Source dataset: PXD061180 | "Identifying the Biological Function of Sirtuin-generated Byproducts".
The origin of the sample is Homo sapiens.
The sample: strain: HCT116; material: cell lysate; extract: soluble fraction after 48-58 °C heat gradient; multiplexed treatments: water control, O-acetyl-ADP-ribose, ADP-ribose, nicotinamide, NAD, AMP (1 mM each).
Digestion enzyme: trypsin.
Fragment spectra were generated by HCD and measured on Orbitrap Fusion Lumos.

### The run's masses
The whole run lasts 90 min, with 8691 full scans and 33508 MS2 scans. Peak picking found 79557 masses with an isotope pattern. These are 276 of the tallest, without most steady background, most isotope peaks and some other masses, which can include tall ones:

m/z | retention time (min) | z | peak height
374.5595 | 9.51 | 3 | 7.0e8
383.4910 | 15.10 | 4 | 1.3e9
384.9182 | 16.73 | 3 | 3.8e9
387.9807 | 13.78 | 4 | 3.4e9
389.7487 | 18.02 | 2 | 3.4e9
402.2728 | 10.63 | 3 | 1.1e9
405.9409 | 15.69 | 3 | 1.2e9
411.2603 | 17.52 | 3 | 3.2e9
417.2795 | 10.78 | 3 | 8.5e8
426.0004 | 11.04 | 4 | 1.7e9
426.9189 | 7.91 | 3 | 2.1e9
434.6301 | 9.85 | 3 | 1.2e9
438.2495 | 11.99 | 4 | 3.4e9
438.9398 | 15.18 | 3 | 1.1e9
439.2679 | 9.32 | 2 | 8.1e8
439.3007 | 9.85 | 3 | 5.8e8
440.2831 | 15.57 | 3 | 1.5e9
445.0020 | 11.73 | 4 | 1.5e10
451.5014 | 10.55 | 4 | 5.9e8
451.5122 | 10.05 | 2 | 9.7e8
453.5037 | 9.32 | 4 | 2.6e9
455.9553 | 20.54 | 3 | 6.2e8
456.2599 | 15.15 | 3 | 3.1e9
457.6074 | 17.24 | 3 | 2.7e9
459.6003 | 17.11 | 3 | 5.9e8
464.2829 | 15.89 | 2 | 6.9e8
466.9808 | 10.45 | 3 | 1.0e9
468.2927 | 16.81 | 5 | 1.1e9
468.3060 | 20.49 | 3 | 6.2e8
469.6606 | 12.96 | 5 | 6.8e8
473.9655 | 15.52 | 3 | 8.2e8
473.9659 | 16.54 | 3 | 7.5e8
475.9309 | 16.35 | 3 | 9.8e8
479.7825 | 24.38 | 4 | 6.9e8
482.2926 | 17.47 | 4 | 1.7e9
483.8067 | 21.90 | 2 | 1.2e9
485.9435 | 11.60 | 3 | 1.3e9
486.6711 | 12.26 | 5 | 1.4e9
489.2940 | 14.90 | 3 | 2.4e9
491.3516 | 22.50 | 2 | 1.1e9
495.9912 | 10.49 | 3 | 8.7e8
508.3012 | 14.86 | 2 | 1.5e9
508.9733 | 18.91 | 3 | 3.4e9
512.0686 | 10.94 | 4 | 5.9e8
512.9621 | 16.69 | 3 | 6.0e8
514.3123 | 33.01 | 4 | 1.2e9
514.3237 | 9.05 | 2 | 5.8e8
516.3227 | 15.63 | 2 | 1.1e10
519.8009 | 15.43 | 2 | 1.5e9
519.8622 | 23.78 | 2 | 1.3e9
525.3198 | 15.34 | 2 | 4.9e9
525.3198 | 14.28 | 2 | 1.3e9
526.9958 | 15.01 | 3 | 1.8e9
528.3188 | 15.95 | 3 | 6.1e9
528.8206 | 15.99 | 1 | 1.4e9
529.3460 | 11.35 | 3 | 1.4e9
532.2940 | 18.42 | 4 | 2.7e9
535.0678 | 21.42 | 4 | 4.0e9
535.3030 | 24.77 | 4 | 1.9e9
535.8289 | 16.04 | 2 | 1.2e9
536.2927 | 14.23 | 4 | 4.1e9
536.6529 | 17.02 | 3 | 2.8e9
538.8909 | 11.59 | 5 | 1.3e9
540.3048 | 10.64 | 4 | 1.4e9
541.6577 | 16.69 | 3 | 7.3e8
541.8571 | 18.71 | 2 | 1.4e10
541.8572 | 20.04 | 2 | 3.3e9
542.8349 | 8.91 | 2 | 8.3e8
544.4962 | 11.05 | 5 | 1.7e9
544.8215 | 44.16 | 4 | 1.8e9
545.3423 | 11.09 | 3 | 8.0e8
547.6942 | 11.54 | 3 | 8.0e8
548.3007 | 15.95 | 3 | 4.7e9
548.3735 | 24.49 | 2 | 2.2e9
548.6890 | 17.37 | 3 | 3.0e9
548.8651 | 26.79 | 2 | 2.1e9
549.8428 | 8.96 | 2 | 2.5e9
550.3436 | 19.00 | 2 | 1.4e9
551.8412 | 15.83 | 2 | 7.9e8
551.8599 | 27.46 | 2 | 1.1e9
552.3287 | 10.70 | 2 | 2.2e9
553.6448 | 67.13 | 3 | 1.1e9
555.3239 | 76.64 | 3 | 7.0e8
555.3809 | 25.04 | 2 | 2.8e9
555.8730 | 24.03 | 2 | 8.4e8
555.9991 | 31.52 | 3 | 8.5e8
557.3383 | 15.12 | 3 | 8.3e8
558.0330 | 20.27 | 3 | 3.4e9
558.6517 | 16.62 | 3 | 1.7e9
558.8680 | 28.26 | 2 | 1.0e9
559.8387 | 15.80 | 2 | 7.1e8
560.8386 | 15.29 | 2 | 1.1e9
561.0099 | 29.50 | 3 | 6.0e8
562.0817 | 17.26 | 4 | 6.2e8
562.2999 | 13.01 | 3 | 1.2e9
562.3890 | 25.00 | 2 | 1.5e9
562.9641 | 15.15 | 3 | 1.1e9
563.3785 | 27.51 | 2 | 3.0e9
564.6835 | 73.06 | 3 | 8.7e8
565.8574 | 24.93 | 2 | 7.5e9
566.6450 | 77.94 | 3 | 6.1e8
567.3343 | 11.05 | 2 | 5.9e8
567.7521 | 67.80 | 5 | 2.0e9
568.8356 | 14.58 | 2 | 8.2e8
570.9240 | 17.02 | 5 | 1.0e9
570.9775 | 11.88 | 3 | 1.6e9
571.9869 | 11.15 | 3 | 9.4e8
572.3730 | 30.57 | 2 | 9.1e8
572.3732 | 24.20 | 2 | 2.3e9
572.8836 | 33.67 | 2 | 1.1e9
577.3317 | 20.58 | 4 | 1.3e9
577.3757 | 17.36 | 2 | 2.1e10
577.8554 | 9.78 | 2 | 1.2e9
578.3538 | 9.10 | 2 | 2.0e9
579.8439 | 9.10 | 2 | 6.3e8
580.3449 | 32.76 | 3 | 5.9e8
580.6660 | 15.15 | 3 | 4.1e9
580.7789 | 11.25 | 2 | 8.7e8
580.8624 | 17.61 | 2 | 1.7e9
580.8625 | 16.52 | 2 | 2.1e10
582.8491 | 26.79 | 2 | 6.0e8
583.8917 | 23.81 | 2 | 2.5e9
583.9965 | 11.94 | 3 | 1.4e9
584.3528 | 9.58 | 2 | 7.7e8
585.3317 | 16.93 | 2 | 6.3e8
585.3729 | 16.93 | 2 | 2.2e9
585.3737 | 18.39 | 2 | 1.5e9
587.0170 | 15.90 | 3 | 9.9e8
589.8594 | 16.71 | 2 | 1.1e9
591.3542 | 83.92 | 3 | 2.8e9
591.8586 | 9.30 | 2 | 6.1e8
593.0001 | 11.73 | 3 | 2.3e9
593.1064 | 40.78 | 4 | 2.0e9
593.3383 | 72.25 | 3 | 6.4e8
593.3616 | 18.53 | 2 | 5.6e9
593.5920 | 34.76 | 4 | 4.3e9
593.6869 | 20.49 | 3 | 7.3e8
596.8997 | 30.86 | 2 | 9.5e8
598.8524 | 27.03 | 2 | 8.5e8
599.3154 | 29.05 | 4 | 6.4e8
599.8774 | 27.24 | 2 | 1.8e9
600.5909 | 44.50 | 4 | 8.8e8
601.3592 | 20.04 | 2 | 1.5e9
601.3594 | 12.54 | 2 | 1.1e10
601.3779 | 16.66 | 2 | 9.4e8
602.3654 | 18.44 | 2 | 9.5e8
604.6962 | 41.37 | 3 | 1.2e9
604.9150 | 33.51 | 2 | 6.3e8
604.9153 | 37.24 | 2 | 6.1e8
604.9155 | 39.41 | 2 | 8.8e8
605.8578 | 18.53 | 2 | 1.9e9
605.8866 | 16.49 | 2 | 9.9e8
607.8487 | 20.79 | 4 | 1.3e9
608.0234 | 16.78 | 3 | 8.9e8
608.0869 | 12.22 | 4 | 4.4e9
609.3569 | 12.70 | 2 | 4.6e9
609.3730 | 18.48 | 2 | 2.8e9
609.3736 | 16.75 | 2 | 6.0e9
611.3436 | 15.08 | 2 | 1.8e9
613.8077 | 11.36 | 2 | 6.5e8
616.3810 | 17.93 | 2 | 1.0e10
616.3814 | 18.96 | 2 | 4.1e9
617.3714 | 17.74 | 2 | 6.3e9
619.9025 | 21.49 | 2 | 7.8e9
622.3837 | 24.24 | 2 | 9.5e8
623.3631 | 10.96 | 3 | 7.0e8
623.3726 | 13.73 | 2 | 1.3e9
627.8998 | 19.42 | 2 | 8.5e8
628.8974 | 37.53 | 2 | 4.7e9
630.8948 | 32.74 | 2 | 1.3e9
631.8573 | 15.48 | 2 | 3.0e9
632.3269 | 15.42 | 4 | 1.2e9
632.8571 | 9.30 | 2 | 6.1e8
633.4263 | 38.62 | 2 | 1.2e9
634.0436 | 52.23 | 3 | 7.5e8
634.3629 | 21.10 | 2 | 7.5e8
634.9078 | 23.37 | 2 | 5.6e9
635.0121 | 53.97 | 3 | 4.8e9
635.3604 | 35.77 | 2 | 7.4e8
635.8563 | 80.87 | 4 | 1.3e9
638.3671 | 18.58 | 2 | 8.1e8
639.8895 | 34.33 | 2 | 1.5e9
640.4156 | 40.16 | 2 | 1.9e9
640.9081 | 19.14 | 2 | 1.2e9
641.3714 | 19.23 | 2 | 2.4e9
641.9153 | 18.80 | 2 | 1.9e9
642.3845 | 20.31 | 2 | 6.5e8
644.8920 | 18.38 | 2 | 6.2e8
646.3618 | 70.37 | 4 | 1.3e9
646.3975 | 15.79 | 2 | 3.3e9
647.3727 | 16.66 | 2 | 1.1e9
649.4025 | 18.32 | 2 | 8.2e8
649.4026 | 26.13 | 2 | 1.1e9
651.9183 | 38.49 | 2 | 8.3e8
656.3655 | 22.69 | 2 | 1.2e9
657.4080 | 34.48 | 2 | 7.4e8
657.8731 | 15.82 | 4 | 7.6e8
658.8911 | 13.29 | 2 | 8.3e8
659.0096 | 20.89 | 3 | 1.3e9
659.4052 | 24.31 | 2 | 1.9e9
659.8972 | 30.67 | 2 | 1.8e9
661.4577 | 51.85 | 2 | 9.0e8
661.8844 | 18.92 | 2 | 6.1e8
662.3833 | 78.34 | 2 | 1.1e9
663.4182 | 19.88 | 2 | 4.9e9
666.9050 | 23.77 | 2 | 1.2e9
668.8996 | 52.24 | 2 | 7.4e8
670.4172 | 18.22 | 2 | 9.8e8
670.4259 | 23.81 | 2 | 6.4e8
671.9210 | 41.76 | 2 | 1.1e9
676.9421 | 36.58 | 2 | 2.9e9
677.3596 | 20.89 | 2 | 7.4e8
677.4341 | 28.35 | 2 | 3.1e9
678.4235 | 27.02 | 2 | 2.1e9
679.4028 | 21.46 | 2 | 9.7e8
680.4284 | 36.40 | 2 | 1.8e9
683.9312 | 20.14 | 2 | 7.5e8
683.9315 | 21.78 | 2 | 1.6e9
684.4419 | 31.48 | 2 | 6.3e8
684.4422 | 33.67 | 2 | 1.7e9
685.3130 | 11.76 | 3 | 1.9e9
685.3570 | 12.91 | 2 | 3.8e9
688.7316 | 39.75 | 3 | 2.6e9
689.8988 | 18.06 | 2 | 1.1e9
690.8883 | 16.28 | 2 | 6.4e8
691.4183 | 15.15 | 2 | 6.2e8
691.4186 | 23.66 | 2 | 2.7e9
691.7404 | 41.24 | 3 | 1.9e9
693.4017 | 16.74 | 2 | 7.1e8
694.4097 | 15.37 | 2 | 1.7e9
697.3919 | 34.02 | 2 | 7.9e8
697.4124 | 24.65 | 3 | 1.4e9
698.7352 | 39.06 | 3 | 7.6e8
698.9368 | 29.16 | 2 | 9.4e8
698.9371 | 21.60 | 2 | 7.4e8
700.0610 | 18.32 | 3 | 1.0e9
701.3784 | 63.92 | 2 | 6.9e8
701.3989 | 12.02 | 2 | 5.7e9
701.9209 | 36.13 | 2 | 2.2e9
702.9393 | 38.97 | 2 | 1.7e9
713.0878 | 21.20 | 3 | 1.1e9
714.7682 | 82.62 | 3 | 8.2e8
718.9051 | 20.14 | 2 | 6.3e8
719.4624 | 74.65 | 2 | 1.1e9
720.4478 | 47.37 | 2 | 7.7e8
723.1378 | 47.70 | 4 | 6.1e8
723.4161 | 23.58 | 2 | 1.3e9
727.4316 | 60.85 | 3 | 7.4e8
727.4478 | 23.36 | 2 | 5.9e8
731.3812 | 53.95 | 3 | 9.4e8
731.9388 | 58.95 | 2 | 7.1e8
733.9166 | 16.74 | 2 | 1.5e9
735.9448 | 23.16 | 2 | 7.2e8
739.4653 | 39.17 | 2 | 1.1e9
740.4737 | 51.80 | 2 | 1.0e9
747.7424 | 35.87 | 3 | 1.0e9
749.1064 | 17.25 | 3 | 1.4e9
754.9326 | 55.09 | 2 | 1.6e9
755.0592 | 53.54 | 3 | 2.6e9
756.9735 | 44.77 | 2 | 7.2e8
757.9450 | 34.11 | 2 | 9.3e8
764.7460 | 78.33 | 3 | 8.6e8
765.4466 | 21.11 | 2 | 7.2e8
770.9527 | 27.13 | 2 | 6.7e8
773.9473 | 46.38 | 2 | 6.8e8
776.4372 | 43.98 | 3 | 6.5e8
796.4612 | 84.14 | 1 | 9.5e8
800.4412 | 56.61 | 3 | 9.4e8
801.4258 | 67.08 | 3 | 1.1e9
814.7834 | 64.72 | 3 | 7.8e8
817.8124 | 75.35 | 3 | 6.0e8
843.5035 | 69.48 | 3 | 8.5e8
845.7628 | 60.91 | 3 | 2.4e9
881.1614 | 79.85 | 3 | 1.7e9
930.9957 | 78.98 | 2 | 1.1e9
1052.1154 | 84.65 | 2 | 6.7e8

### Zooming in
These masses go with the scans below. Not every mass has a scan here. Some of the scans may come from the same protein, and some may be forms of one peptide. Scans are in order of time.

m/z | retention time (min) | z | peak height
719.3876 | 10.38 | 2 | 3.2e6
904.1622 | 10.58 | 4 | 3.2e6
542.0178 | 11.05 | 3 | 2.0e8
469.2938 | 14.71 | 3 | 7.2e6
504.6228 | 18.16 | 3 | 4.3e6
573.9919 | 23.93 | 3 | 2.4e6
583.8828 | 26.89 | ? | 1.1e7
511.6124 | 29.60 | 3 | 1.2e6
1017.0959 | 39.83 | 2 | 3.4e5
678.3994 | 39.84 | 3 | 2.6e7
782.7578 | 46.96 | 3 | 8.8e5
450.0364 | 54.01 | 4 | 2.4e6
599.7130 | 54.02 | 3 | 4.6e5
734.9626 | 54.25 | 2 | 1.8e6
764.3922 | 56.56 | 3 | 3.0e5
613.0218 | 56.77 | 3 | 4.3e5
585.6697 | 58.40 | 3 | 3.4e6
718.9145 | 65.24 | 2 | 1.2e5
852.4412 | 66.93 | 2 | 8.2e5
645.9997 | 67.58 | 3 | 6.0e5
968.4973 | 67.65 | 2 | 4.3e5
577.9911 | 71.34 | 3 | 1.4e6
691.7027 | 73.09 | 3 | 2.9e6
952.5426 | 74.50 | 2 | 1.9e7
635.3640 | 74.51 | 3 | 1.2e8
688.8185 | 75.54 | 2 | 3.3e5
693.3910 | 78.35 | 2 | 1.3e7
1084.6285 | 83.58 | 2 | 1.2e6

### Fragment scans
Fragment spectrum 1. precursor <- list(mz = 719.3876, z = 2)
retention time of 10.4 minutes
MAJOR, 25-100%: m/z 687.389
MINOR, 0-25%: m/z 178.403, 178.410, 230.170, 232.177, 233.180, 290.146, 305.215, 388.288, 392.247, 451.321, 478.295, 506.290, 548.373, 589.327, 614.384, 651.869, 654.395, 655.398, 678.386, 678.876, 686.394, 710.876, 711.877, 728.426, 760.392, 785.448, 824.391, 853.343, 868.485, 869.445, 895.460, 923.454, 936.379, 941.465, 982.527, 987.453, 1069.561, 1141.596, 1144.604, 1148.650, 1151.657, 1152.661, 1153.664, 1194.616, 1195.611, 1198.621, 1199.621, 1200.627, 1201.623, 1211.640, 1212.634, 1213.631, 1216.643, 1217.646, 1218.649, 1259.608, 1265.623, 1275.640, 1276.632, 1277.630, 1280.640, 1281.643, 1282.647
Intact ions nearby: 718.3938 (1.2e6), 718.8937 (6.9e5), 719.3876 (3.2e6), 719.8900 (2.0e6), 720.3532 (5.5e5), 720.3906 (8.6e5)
Peaks accounted for: 451.321 [y1], 614.384 [y2], 728.426 [y3], 785.448 [y4], 392.247 [b1], 506.290 [b2], 824.391 [b5], 987.453 [b6], 868.485 [y5-CH4SO], 982.527 [y6-CH4SO], 589.327 [b3-CH4SO], 760.392 [b5-CH4SO], 923.454 [b6-CH4SO], 478.295 [a2], 687.389 [parent-CH4SO++], 710.876 [parent-NH3++], 305.215 [intact tag]
Top hit: (+304.21)-SNM(+15.99)GNYK(+304.21) [0.90]
Source protein: Dipeptidyl peptidase 3 (DPP3, Q9NY33)

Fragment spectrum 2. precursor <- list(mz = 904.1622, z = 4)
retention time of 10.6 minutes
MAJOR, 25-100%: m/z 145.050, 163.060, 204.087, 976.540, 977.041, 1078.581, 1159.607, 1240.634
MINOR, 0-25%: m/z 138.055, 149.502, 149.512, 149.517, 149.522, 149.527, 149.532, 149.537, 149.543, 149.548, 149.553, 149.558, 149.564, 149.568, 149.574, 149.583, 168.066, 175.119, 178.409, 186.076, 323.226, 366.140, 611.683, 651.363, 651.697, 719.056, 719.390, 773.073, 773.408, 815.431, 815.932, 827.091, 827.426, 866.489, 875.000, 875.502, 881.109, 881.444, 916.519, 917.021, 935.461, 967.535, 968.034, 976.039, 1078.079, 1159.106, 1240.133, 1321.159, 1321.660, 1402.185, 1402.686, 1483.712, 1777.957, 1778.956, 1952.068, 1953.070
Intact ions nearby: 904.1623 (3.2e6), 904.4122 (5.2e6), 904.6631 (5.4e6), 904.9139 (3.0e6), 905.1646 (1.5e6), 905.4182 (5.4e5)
Peaks accounted for: none
Top hit: not identified

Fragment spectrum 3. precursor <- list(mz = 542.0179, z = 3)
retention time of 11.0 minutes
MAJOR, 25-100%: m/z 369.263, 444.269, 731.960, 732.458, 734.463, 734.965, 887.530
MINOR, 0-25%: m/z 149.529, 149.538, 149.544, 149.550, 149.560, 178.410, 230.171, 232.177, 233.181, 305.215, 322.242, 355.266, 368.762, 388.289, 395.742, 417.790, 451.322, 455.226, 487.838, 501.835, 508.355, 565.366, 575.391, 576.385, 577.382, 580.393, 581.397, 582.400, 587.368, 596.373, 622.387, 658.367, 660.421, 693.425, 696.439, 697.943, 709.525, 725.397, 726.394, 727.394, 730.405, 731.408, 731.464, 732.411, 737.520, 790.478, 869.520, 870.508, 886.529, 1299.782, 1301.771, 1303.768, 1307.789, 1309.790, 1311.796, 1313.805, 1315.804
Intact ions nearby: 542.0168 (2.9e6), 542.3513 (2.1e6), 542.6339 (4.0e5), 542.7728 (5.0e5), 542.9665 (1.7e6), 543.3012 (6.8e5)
Peaks accounted for: 451.322 [y1], 565.366 [y2], 622.387 [y3], 693.425 [y4], 790.478 [y5], 395.742 [y5++], 887.530 [y6], 444.269 [y6++], 737.520 [b1], 369.263 [b1++], 417.790 [b2++], 501.835 [b4++], 587.368 [b6++], 870.508 [y6-NH3], 709.525 [a1], 305.215 [intact tag]
Top hit: (+304.21)-K(+304.21)PPAGNK(+304.21) [0.99]
Source protein: Nucleoporin p58/p45 (NUP58, Q9BVL2)

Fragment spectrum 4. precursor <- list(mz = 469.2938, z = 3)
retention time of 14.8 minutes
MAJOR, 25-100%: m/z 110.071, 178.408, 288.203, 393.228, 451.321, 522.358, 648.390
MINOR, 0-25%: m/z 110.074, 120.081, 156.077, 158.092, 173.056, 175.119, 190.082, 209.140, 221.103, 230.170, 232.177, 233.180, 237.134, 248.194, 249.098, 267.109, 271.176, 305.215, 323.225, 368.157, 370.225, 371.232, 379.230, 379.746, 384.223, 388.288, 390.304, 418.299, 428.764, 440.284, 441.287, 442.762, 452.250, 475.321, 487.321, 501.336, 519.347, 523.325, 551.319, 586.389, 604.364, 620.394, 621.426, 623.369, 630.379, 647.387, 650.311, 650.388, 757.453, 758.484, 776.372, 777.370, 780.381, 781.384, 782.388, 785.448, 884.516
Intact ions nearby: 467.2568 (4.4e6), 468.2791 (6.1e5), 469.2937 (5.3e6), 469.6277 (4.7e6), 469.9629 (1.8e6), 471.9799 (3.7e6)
Peaks accounted for: 451.321 [y1], 522.358 [y2], 621.426 [y3], 758.484 [y4], 379.746 [y4++], 418.299 [b1], 519.347 [b2], 648.390 [b3], 785.448 [b4], 393.228 [b4++], 884.516 [b5], 442.762 [b5++], 371.232 [y4-NH3++], 501.336 [b2-H2O], 630.379 [b3-H2O], 384.223 [b4-H2O++], 390.304 [a1], 620.394 [a3], 757.453 [a4], 209.140 [int HV-CO], 237.134 [int HV], 249.098 [int EH-H2O], 267.109 [int EH], 368.157 [int TEH], 110.071 [H immonium], 305.215 [intact tag]
Top hit: (+304.21)-LTEHVAK(+304.21) [0.99]
Source protein: Zinc finger FYVE domain-containing protein 9 (ZFYVE9, O95405)

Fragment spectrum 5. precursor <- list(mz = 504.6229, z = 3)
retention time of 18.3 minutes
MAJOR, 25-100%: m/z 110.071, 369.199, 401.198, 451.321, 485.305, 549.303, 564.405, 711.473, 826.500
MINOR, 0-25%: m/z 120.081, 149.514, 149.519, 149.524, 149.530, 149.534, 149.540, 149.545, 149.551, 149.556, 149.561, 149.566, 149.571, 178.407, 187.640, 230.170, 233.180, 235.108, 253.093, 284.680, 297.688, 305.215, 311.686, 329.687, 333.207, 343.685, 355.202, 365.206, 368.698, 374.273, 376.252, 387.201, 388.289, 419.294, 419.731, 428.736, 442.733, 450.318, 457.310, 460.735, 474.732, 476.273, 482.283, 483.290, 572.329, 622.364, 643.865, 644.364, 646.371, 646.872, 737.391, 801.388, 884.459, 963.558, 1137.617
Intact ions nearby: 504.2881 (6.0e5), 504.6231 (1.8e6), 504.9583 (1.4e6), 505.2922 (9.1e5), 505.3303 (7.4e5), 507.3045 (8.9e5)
Peaks accounted for: 451.321 [y1], 564.405 [y2], 711.473 [y3], 826.500 [y4], 963.558 [y5], 482.283 [y5++], 549.303 [b2], 343.685 [b3++], 801.388 [b4], 401.198 [b4++], 474.732 [b5++], 485.305 [b2-CH4SO], 622.364 [b3-CH4SO], 737.391 [b4-CH4SO], 884.459 [b5-CH4SO], 374.273 [a1], 483.290 [parent-CH4SO+++], 253.093 [int HD], 110.071 [H immonium], 120.081 [F immonium], 305.215 [intact tag]
Top hit: (+304.21)-PM(+15.99)HDFLK(+304.21) [0.98]
Source protein: Surfeit locus protein 4 (SURF4, O15260)

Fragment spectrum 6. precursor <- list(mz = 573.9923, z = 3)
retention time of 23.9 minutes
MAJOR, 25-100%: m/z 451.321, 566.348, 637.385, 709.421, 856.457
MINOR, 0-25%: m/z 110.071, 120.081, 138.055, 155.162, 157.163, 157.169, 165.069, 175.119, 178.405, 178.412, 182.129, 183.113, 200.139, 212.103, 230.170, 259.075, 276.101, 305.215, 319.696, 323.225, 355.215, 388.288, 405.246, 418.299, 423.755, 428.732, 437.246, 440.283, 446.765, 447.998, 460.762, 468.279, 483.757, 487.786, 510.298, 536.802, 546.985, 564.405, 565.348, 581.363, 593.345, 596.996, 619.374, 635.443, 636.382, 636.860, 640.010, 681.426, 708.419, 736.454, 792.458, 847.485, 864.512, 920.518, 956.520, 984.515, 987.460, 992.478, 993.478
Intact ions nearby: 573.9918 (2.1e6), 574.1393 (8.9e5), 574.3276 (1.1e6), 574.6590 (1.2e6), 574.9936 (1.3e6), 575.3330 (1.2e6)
Peaks accounted for: 451.321 [y1], 566.348 [y2], 637.385 [y3], 736.454 [y4], 864.512 [y5], 468.279 [b1], 581.363 [b2], 709.421 [b4], 856.457 [b5], 984.515 [b6], 619.374 [y3-H2O], 847.485 [y5-NH3], 423.755 [y5-H2O++], 792.458 [b5-CH4SO], 920.518 [b6-CH4SO], 440.283 [a1], 681.426 [a4], 956.520 [a6], 276.101 [int M(+15.99)Q], 305.215 [intact tag]
Top hit: (+304.21)-YLGAM(+15.99)QVADK(+304.21) [0.99]
Source protein: Beta-catenin-like protein 1 (CTNNBL1, Q8WYA6)

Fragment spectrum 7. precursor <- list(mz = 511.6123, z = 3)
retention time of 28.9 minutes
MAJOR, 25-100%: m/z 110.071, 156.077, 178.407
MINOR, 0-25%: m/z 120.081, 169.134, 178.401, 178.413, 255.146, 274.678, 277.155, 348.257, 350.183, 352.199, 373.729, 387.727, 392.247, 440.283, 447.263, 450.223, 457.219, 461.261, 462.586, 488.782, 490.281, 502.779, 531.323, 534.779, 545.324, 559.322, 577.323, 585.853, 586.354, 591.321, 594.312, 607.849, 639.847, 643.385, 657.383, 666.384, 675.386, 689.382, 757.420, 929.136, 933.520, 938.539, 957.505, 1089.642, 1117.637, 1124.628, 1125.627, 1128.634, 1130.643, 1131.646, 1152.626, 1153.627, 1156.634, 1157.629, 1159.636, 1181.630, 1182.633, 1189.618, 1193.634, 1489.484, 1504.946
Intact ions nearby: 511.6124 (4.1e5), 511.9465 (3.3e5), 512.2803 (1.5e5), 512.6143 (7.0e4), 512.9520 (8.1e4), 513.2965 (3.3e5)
Peaks accounted for: 156.077 [y1], 255.146 [y2], 352.199 [y3], 392.247 [b1], 274.678 [b2++], 387.727 [b4++], 461.261 [b5++], 534.779 [b6++], 1181.630 [b7], 591.321 [b7++], 639.847 [b8++], 689.382 [b9++], 531.323 [b2-NH3], 757.420 [b4-NH3], 1117.637 [b7-CH4SO], 490.281 [parent-CH4SO+++], 110.071 [H immonium], 120.081 [F immonium], 1182.633 [b7 13C]
Top hit: (+304.21)-SRPEFM(+15.99)LPVH [0.99]
Source protein: Glycogen phosphorylase, liver form (PYGL, P06737)

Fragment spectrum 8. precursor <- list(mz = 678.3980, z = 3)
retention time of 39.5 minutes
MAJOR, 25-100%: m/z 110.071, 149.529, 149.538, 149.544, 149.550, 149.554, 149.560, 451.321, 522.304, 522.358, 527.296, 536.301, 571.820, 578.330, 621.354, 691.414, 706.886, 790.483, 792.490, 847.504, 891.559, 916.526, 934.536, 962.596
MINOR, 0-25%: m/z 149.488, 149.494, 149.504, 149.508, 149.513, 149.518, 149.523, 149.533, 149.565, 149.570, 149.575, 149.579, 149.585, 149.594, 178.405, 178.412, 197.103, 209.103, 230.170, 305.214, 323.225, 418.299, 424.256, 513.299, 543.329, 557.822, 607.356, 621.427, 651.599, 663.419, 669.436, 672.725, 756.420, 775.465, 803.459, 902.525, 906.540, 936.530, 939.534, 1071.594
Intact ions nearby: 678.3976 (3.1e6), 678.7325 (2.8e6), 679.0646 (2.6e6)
Peaks accounted for: 451.321 [y1], 522.358 [y2], 621.427 [y3], 792.490 [y5], 891.559 [y6], 962.596 [y7], 418.299 [b1], 578.330 [b2], 691.414 [b3], 790.483 [b4], 847.504 [b5], 934.536 [b6], 1071.594 [b7], 536.301 [b7++], 571.820 [b8++], 621.354 [b9++], 706.886 [b11++], 756.420 [b12++], 775.465 [y5-NH3], 916.526 [b6-H2O], 527.296 [b7-H2O++], 663.419 [a3], 906.540 [a6], 672.725 [parent-NH3+++], 209.103 [int HA], 110.071 [H immonium], 305.214 [intact tag]
Top hit: (+304.21)-LC(+57.02)IVGSHAVNGVAK(+304.21) [0.99]
Source protein: Glycogen phosphorylase, liver form (PYGL, P06737)

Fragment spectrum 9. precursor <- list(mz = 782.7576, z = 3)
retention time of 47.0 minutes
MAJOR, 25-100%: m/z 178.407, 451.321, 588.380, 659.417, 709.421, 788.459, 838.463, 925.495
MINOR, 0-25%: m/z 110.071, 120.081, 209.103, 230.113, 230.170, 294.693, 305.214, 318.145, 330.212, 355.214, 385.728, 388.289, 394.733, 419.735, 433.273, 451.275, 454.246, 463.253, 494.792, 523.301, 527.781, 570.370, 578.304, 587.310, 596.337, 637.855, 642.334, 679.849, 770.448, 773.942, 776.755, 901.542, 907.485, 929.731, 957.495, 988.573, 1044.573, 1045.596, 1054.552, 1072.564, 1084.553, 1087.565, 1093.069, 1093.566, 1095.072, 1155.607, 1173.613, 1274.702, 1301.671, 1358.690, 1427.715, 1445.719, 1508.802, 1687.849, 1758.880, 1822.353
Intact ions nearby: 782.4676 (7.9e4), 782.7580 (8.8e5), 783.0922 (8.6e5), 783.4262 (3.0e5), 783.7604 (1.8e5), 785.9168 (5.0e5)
Peaks accounted for: 451.321 [y1], 588.380 [y2], 294.693 [y2++], 659.417 [y3], 330.212 [y3++], 788.459 [y4], 394.733 [y4++], 901.542 [y5], 451.275 [y5++], 988.573 [y6], 494.792 [y6++], 1045.596 [y7], 523.301 [y7++], 1274.702 [y9], 637.855 [y9++], 1508.802 [y11], 957.495 [y14++], 433.273 [b1], 596.337 [b2], 709.421 [b3], 838.463 [b4], 925.495 [b5], 1072.564 [b6], 1173.613 [b7], 1301.671 [b8], 1358.690 [b9], 1445.719 [b10], 1687.849 [b12], 1758.880 [b13], 570.370 [y2-H2O], 770.448 [y4-H2O], 385.728 [y4-H2O++], 907.485 [b5-H2O], 1054.552 [b6-H2O], 1155.607 [b7-H2O], 1427.715 [b10-H2O], 1044.573 [a6], 776.755 [parent-H2O+++], 209.103 [int AH], 230.113 [int TQ], 110.071 [H immonium], 120.081 [F immonium], 305.214 [intact tag]
Top hit: (+304.21)-QYIESFTQGSIEAHK(+304.21) [0.99]
Source protein: Dipeptidyl peptidase 3 (DPP3, Q9NY33)

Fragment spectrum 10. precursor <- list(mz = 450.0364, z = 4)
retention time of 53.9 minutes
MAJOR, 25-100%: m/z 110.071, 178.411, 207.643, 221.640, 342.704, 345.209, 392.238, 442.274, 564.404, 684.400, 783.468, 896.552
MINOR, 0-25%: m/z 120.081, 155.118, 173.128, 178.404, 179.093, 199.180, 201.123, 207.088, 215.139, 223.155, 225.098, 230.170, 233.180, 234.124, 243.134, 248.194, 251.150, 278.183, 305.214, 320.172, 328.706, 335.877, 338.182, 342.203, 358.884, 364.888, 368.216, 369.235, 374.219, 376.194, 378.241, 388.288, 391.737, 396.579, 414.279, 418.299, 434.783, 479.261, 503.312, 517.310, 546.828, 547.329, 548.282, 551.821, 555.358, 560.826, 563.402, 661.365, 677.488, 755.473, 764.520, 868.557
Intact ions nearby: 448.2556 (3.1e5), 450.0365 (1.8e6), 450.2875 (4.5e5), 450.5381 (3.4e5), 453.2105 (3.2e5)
Peaks accounted for: 564.404 [y2], 677.488 [y3], 764.520 [y4], 442.274 [b1], 221.640 [b1++], 555.358 [b2], 278.183 [b2++], 684.400 [b3], 342.704 [b3++], 783.468 [b4], 392.238 [b4++], 896.552 [b5], 517.310 [b6++], 345.209 [b6+++], 560.826 [b7++], 374.219 [b7+++], 551.821 [b7-H2O++], 414.279 [a1], 755.473 [a4], 868.557 [a5], 173.128 [int SL-CO], 201.123 [int SL], 207.088 [int HS-H2O], 215.139 [int LE-CO], 223.155 [int LH-CO], 225.098 [int HS], 243.134 [int LE], 251.150 [int LH], 320.172 [int LHS-H2O], 338.182 [int LHS], 342.203 [int LEV], 479.261 [int EVLH], 110.071 [H immonium], 305.214 [intact tag]
Top hit: (+304.21)-HLEVLHSLLK(+304.21) [0.99]
Source protein: Dystonin (DST, Q03001)

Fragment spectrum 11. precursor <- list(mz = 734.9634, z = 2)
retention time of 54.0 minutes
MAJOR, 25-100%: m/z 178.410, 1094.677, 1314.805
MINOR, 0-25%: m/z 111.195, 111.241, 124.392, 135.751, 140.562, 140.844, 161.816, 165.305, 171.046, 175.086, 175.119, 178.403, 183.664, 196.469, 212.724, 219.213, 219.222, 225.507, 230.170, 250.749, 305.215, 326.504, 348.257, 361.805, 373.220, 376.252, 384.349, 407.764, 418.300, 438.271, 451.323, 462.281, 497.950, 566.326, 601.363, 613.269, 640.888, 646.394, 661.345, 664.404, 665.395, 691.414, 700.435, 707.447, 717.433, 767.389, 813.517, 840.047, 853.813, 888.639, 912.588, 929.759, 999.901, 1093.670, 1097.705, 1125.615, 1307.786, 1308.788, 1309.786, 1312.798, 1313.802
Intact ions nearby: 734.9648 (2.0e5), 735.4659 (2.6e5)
Peaks accounted for: 175.119 [y1], 373.220 [y3], 1093.670 [y10], 376.252 [b1], 601.363 [b3], 700.435 [b4], 813.517 [b5], 912.588 [b6], 348.257 [a1], 305.215 [intact tag]
Top hit: (+304.21)-APQVLVLAPTR [0.80]
Source protein: Nucleolar RNA helicase 2 (DDX21, Q9NR30), if the peptide is right

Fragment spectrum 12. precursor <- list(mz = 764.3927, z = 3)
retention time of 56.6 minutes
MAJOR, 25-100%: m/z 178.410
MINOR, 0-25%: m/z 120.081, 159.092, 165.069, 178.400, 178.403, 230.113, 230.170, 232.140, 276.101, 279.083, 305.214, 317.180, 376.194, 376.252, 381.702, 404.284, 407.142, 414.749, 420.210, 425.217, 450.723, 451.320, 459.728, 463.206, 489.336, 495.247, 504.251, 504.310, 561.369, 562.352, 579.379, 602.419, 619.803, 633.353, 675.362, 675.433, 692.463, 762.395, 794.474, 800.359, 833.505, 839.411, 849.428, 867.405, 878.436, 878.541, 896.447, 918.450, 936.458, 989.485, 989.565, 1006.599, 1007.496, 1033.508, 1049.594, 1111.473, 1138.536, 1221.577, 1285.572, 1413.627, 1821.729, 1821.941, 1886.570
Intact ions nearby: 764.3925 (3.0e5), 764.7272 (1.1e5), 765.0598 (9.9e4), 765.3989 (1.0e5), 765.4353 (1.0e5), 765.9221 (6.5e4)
Peaks accounted for: 451.320 [y1], 579.379 [y2], 692.463 [y3], 878.541 [y4], 1006.599 [y5], 376.252 [b1], 504.310 [b2], 633.353 [b3], 762.395 [b4], 849.428 [b5], 936.458 [b6], 1007.496 [b7], 1138.536 [b8], 1285.572 [b9], 1413.627 [b10], 561.369 [y2-H2O], 562.352 [y2-NH3], 675.433 [y3-NH3], 989.565 [y5-NH3], 918.450 [b6-H2O], 989.485 [b7-H2O], 1221.577 [b9-CH4SO], 407.142 [int MM(+15.99)Q], 159.092 [W immonium], 305.214 [intact tag]
Top hit: (+304.21)-AQEESSAMM(+15.99)QWLQK(+304.21) [0.95]
Source protein: Dystonin (DST, Q03001)

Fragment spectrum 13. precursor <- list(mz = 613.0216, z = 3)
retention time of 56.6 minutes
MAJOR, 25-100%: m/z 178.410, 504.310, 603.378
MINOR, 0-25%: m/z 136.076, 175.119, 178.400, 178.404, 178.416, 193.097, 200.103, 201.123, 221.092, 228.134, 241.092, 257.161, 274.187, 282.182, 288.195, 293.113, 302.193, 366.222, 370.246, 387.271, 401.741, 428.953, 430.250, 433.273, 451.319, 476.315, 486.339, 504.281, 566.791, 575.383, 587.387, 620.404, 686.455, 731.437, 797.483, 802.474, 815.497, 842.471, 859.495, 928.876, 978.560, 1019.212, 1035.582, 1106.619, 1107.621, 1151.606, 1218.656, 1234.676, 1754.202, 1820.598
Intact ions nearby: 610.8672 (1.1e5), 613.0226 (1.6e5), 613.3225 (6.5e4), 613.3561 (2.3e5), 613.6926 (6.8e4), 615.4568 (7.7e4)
Peaks accounted for: 175.119 [y1], 274.187 [y2], 387.271 [y3], 486.339 [y4], 587.387 [y5], 686.455 [y6], 815.497 [y7], 978.560 [y8], 1035.582 [y9], 1106.619 [y10], 1234.676 [y11], 433.273 [b1], 504.310 [b2], 603.378 [b3], 731.437 [b4], 802.474 [b5], 859.495 [b6], 1151.606 [b8], 257.161 [y2-NH3], 370.246 [y3-NH3], 797.483 [y7-H2O], 842.471 [b6-NH3], 476.315 [a2], 575.383 [a3], 193.097 [int GY-CO], 200.103 [int QA], 201.123 [int VT], 221.092 [int GY], 228.134 [int VQ], 293.113 [int YE], 136.076 [Y immonium], 1107.621 [y10 13C]
Top hit: (+304.21)-QAVQAGYEVTVLVR [0.99]
Source protein: Flavin reductase (NADPH) (BLVRB, P30043)

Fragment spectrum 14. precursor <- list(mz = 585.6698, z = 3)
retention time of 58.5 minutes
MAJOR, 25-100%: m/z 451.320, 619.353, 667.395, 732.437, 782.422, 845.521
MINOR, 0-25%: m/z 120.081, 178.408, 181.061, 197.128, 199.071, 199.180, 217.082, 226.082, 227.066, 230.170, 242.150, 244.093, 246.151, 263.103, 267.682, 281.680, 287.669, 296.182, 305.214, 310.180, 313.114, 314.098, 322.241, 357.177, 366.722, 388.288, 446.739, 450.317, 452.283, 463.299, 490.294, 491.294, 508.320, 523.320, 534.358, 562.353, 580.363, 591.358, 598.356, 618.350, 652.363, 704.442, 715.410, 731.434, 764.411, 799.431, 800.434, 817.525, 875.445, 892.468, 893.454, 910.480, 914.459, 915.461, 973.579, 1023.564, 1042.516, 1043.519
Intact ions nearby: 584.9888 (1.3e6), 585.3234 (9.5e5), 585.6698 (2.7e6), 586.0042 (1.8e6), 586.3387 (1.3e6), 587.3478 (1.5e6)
Peaks accounted for: 451.320 [y1], 580.363 [y2], 667.395 [y3], 782.422 [y4], 910.480 [y5], 1023.564 [y6], 491.294 [b1], 619.353 [b2], 732.437 [b3], 845.521 [b4], 973.579 [b5], 562.353 [y2-H2O], 281.680 [y2-H2O++], 764.411 [y4-H2O], 892.468 [y5-H2O], 893.454 [y5-NH3], 446.739 [y5-H2O++], 715.410 [b3-NH3], 463.299 [a1], 591.358 [a2], 704.442 [a3], 817.525 [a4], 199.071 [int SE-H2O], 217.082 [int SE], 242.150 [int QL], 244.093 [int QD], 357.177 [int LQD], 305.214 [intact tag]
Top hit: (+304.21)-WQLLQDSEK(+304.21) [0.99]
Source protein: Transcription factor SOX-12 (SOX12, O15370)
Looks chimeric with: (+304.21)-FAEFDQIM(+15.99)K(+304.21), 3+, precursor 584.99. Ions: 523.320 [b2], 598.356 [y2], 652.363 [b3], 799.431 [b4], 914.459 [b5], 1042.516 [b6]

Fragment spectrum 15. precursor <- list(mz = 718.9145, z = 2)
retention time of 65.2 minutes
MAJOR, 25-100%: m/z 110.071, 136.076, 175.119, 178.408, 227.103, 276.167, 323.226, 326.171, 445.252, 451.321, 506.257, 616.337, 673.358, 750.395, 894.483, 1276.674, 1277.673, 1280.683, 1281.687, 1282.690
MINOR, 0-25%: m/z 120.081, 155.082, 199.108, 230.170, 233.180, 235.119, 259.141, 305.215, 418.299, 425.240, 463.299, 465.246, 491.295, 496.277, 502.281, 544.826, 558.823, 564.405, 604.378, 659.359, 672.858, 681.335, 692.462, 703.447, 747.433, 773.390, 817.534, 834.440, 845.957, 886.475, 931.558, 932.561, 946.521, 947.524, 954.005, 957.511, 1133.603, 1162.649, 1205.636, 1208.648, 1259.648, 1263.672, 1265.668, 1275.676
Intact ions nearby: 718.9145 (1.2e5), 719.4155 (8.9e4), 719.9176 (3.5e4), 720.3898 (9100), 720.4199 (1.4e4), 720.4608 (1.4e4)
Peaks accounted for: none
Top hit: no peptide assigned

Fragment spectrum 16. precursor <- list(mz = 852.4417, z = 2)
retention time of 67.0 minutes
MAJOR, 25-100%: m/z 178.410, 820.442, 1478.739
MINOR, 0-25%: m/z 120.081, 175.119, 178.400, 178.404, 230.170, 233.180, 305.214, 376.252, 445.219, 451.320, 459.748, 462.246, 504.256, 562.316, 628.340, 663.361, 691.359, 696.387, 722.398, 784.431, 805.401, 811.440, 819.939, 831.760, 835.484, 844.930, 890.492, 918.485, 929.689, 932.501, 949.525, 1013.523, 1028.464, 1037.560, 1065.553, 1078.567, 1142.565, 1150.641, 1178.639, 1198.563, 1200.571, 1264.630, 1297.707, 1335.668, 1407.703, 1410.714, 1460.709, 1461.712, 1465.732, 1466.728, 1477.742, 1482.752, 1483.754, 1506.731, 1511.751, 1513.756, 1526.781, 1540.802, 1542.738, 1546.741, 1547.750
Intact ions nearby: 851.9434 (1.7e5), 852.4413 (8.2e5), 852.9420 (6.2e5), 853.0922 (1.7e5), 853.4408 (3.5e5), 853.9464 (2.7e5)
Peaks accounted for: 175.119 [y1], 1013.523 [y8], 1142.565 [y9], 376.252 [b1], 562.316 [b3], 691.359 [b4], 805.401 [b5], 918.485 [b6], 1065.553 [b7], 1178.639 [b8], 462.246 [y4-CH4SO], 722.398 [y6-CH4SO], 835.484 [y7-CH4SO], 949.525 [y8-CH4SO], 1078.567 [y9-CH4SO], 1264.630 [y11-CH4SO], 1511.751 [b11-H2O], 663.361 [a4], 890.492 [a6], 1037.560 [a7], 1150.641 [a8], 820.442 [parent-CH4SO++], 120.081 [F immonium], 305.214 [intact tag]
Top hit: (+304.21)-AGEENLFIFGM(+15.99)R [0.90]
Source protein: Glycogen phosphorylase, liver form (PYGL, P06737)

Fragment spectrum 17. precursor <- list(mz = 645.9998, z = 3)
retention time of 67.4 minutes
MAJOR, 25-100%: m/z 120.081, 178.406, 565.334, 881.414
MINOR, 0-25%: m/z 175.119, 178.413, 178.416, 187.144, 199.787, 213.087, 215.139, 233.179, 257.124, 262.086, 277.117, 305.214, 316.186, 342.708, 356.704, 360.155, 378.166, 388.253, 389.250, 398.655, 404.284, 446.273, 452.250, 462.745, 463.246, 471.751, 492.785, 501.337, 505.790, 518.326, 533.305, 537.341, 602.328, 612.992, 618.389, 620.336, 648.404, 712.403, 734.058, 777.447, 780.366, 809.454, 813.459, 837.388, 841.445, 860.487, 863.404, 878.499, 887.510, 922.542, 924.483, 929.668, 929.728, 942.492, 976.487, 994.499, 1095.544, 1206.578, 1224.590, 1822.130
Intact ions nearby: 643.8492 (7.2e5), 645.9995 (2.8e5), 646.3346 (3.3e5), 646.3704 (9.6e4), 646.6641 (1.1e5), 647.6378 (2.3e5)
Peaks accounted for: 175.119 [y1], 389.250 [y3], 446.273 [y4], 533.305 [y5], 620.336 [y6], 780.366 [y7], 881.414 [y8], 994.499 [y9], 1095.544 [y10], 1224.590 [y11], 452.250 [b1], 565.334 [b2], 712.403 [b3], 841.445 [b4], 942.492 [b5], 602.328 [y6-H2O], 863.404 [y8-H2O], 976.487 [y9-H2O], 1206.578 [y11-H2O], 501.337 [b2-CH4SO], 648.404 [b3-CH4SO], 777.447 [b4-CH4SO], 878.499 [b5-CH4SO], 924.483 [b5-H2O], 537.341 [a2], 187.144 [int TL-CO], 215.139 [int TL], 262.086 [int TC(+57.02)], 277.117 [int FE], 316.186 [int TLT], 360.155 [int FET-H2O], 378.166 [int FET], 120.081 [F immonium], 305.214 [intact tag]
Top hit: (+304.21)-M(+15.99)LFETLTC(+57.02)SSGTLR [0.99]
Source protein: NACHT, LRR and PYD domains-containing protein 2 (NLRP2, Q9NX02)

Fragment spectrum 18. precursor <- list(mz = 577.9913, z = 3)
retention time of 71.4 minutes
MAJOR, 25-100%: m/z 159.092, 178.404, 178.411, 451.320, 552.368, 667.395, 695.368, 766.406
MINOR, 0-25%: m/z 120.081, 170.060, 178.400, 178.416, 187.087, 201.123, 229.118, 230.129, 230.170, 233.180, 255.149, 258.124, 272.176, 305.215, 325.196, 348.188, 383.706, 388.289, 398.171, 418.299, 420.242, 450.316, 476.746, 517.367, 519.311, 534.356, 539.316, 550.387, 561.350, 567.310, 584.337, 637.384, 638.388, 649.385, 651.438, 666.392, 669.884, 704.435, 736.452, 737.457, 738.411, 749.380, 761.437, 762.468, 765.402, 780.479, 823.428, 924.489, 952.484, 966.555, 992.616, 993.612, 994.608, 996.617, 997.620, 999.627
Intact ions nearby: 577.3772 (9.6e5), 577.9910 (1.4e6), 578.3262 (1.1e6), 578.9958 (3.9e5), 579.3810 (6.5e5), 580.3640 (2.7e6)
Peaks accounted for: 451.320 [y1], 552.368 [y2], 667.395 [y3], 780.479 [y4], 966.555 [y5], 420.242 [b1], 567.310 [b2], 695.368 [b3], 766.406 [b4], 952.484 [b5], 534.356 [y2-H2O], 649.385 [y3-H2O], 325.196 [y3-H2O++], 762.468 [y4-H2O], 749.380 [b4-NH3], 539.316 [a2], 738.411 [a4], 924.489 [a5], 201.123 [int LD-CO], 229.118 [int LD], 230.129 [int AW-CO], 258.124 [int AW], 120.081 [F immonium], 159.092 [W immonium], 305.215 [intact tag]
Top hit: (+304.21)-DFQAWLDTK(+304.21) [0.99]
Source protein: Dystonin (DST, Q03001)

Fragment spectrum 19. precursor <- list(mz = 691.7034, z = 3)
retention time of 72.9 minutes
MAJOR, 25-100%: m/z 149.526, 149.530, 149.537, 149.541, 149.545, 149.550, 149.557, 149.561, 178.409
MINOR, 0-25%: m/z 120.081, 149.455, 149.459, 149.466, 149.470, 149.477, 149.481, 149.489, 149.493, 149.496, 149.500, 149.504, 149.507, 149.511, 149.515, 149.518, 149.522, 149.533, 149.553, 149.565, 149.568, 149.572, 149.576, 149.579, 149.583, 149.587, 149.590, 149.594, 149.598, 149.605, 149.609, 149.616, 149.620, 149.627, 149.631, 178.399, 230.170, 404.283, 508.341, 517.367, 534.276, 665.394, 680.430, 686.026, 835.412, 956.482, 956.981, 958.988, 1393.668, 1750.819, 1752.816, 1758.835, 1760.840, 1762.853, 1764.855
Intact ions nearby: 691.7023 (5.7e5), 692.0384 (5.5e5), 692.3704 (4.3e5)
Peaks accounted for: none
Top hit: not identified

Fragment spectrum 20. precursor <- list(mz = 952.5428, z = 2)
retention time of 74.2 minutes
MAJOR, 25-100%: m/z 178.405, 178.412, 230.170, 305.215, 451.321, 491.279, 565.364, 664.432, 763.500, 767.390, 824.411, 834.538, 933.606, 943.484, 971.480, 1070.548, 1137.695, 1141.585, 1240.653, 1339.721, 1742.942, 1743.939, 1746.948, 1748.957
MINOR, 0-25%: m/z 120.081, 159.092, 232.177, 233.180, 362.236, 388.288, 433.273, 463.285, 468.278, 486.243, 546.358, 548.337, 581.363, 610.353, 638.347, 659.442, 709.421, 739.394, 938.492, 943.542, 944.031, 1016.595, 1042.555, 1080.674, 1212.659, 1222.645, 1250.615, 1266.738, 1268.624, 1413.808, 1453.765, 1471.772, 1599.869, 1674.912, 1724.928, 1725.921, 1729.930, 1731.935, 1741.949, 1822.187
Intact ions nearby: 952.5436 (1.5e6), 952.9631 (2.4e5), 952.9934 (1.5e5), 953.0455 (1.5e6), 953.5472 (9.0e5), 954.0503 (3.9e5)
Peaks accounted for: 451.321 [y1], 565.364 [y2], 664.432 [y3], 763.500 [y4], 834.538 [y5], 933.606 [y6], 1080.674 [y7], 1137.695 [y8], 1266.738 [y9], 1413.808 [y10], 362.236 [b1], 491.279 [b2], 638.347 [b3], 767.390 [b4], 824.411 [b5], 971.480 [b6], 1070.548 [b7], 1141.585 [b8], 1240.653 [b9], 1339.721 [b10], 1453.765 [b11], 548.337 [y2-NH3], 1222.645 [b9-H2O], 463.285 [a2], 610.353 [a3], 739.394 [a4], 943.484 [a6], 1042.555 [a7], 1212.659 [a9], 943.542 [parent-H2O++], 944.031 [parent-NH3++], 120.081 [F immonium], 305.215 [intact tag]
Top hit: (+304.21)-GEFEGFVAVVNK(+304.21) [0.99]
Source protein: Dipeptidyl peptidase 3 (DPP3, Q9NY33)

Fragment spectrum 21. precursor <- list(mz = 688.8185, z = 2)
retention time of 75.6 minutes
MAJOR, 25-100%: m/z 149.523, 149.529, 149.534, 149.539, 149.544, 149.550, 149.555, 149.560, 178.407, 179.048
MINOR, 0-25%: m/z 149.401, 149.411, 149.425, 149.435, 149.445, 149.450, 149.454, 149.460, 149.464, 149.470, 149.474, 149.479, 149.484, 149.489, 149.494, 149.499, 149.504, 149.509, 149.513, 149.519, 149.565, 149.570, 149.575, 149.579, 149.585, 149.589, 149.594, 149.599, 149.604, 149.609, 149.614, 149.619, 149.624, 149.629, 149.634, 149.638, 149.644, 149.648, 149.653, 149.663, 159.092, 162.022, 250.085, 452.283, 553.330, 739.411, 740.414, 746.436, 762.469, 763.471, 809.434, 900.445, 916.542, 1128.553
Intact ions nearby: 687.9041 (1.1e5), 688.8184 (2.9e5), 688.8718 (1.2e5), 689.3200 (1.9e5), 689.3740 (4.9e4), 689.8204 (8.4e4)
Peaks accounted for: 179.048 [y1], 250.085 [y2], 452.283 [b1], 553.330 [b2], 739.411 [b3], 159.092 [W immonium]
Top hit: (+304.21)-FTWC(+57.02)LDAC(+57.02) [0.35]
Source protein: Negative elongation factor B (NELFB, Q8WX92), if the peptide is right

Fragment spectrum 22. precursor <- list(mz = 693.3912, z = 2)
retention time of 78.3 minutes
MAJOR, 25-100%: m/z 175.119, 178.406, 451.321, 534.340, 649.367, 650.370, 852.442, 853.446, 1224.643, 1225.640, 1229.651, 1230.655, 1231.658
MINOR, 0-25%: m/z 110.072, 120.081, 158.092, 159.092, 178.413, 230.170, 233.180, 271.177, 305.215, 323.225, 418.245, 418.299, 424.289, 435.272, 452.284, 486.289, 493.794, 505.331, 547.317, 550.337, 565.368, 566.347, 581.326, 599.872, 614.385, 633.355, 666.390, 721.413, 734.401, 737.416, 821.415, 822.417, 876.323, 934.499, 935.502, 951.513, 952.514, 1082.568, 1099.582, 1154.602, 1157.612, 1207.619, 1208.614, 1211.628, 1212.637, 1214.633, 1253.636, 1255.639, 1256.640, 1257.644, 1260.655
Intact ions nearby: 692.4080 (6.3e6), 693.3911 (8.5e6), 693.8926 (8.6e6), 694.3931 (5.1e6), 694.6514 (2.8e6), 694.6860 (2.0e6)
Peaks accounted for: 175.119 [y1], 435.272 [y3], 534.340 [y4], 649.367 [y5], 821.415 [y7], 934.499 [y8], 452.284 [b1], 565.368 [b2], 737.416 [b4], 852.442 [b5], 951.513 [b6], 158.092 [y1-NH3], 271.177 [y2-NH3], 418.245 [y3-NH3], 424.289 [a1], 120.081 [F immonium], 305.215 [intact tag]
Top hit: (+304.21)-FLGDDVFLR [0.99]
Source protein: Glycogen phosphorylase, liver form (PYGL, P06737)

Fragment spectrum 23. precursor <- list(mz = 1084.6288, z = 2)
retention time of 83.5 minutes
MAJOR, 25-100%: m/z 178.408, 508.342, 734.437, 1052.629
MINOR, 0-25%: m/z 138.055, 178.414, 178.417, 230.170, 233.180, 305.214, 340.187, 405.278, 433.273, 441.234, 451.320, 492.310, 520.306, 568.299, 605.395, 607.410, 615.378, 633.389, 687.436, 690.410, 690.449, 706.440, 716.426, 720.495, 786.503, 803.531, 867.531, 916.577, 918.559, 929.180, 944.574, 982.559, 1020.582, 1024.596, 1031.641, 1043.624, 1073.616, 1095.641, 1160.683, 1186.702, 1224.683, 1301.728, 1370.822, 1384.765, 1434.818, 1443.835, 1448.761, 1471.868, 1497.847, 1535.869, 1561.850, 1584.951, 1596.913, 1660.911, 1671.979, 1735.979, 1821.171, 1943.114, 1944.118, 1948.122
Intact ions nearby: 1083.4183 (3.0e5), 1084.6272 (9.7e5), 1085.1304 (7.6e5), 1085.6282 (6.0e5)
Peaks accounted for: 451.320 [y1], 508.342 [y2], 607.410 [y3], 720.495 [y4], 867.531 [y5], 982.559 [y6], 1095.641 [y7], 1224.683 [y8], 1434.818 [y10], 1535.869 [y11], 1735.979 [y13], 433.273 [b1], 520.306 [b2], 633.389 [b3], 734.437 [b4], 944.574 [b6], 1073.616 [b7], 1186.702 [b8], 1301.728 [b9], 1448.761 [b10], 1561.850 [b11], 1660.911 [b12], 803.531 [y5-CH4SO], 918.559 [y6-CH4SO], 1031.641 [y7-CH4SO], 1160.683 [y8-CH4SO], 1370.822 [y10-CH4SO], 1471.868 [y11-CH4SO], 1584.951 [y12-CH4SO], 1671.979 [y13-CH4SO], 615.378 [b3-H2O], 716.426 [b4-H2O], 1384.765 [b10-CH4SO], 1497.847 [b11-CH4SO], 1596.913 [b12-CH4SO], 405.278 [a1], 492.310 [a2], 605.395 [a3], 706.440 [a4], 916.577 [a6], 1052.629 [parent-CH4SO++], 340.187 [int PIE], 441.234 [int TPIE], 568.299 [int PIEID], 305.214 [intact tag]
Top hit: (+304.21)-QSITPIEIDM(+15.99)IVGK(+304.21) [0.99]
Source protein: Profilin-2 (PFN2, P35080)

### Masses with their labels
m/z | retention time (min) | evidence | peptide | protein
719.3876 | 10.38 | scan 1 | (+304.21)-SNM(+15.99)GNYK(+304.21) | DPP3
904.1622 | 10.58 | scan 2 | unassigned | -
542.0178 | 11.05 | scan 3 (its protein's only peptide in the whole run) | (+304.21)-K(+304.21)PPAGNK(+304.21) | NUP58 (rests on one peptide)
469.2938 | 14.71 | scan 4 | (+304.21)-LTEHVAK(+304.21) | ZFYVE9
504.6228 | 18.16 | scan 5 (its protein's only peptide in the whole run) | (+304.21)-PM(+15.99)HDFLK(+304.21) | SURF4 (rests on one peptide)
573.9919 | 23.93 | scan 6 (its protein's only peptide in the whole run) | (+304.21)-YLGAM(+15.99)QVADK(+304.21) | CTNNBL1 (rests on one peptide)
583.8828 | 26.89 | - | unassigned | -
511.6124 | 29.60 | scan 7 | (+304.21)-SRPEFM(+15.99)LPVH | PYGL
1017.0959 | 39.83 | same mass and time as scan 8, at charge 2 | (+304.21)-LC(+57.02)IVGSHAVNGVAK(+304.21) | PYGL
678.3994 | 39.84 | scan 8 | (+304.21)-LC(+57.02)IVGSHAVNGVAK(+304.21) | PYGL
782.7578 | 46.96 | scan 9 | (+304.21)-QYIESFTQGSIEAHK(+304.21) | DPP3
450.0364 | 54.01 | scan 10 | (+304.21)-HLEVLHSLLK(+304.21) | DST
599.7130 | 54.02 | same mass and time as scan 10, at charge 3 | (+304.21)-HLEVLHSLLK(+304.21) | DST
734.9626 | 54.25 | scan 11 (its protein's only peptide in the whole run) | (+304.21)-APQVLVLAPTR (uncertain) | DDX21, if the peptide is right (rests on one peptide)
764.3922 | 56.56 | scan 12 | (+304.21)-AQEESSAMM(+15.99)QWLQK(+304.21) | DST
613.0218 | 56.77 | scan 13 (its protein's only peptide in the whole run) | (+304.21)-QAVQAGYEVTVLVR | BLVRB (rests on one peptide)
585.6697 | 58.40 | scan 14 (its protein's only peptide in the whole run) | (+304.21)-WQLLQDSEK(+304.21) | SOX12 (rests on one peptide)
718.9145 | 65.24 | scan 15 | unassigned | -
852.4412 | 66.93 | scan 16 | (+304.21)-AGEENLFIFGM(+15.99)R | PYGL
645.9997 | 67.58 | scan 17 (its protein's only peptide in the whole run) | (+304.21)-M(+15.99)LFETLTC(+57.02)SSGTLR | NLRP2 (rests on one peptide)
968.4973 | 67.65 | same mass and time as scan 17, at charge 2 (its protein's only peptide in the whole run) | (+304.21)-M(+15.99)LFETLTC(+57.02)SSGTLR | NLRP2 (rests on one peptide)
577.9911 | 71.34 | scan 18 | (+304.21)-DFQAWLDTK(+304.21) | DST
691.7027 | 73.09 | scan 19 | unassigned | -
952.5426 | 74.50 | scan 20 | (+304.21)-GEFEGFVAVVNK(+304.21) | DPP3
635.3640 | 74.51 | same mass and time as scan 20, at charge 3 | (+304.21)-GEFEGFVAVVNK(+304.21) | DPP3
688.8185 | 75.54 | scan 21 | (+304.21)-FTWC(+57.02)LDAC(+57.02) (only a guess) | NELFB, if the peptide is right
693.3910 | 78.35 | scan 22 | (+304.21)-FLGDDVFLR | PYGL
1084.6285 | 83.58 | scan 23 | (+304.21)-QSITPIEIDM(+15.99)IVGK(+304.21) | PFN2

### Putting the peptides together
- Scans 1, 9 and 20: 3 peptides of Dipeptidyl peptidase 3 (DPP3, Q9NY33). These scans cover residues 101-107, 280-294 and 326-337 of its 737 residues.
- Scans 7, 8, 16 and 22: 4 peptides of Glycogen phosphorylase, liver form (PYGL, P06737). These scans cover residues 193-202, 445-458, 525-533 and 704-715 of its 847 residues.
- Scans 10, 12 and 18: 3 peptides of Dystonin (DST, Q03001). These scans cover residues 4319-4328, 4518-4531 and 4857-4865 of its 7570 residues.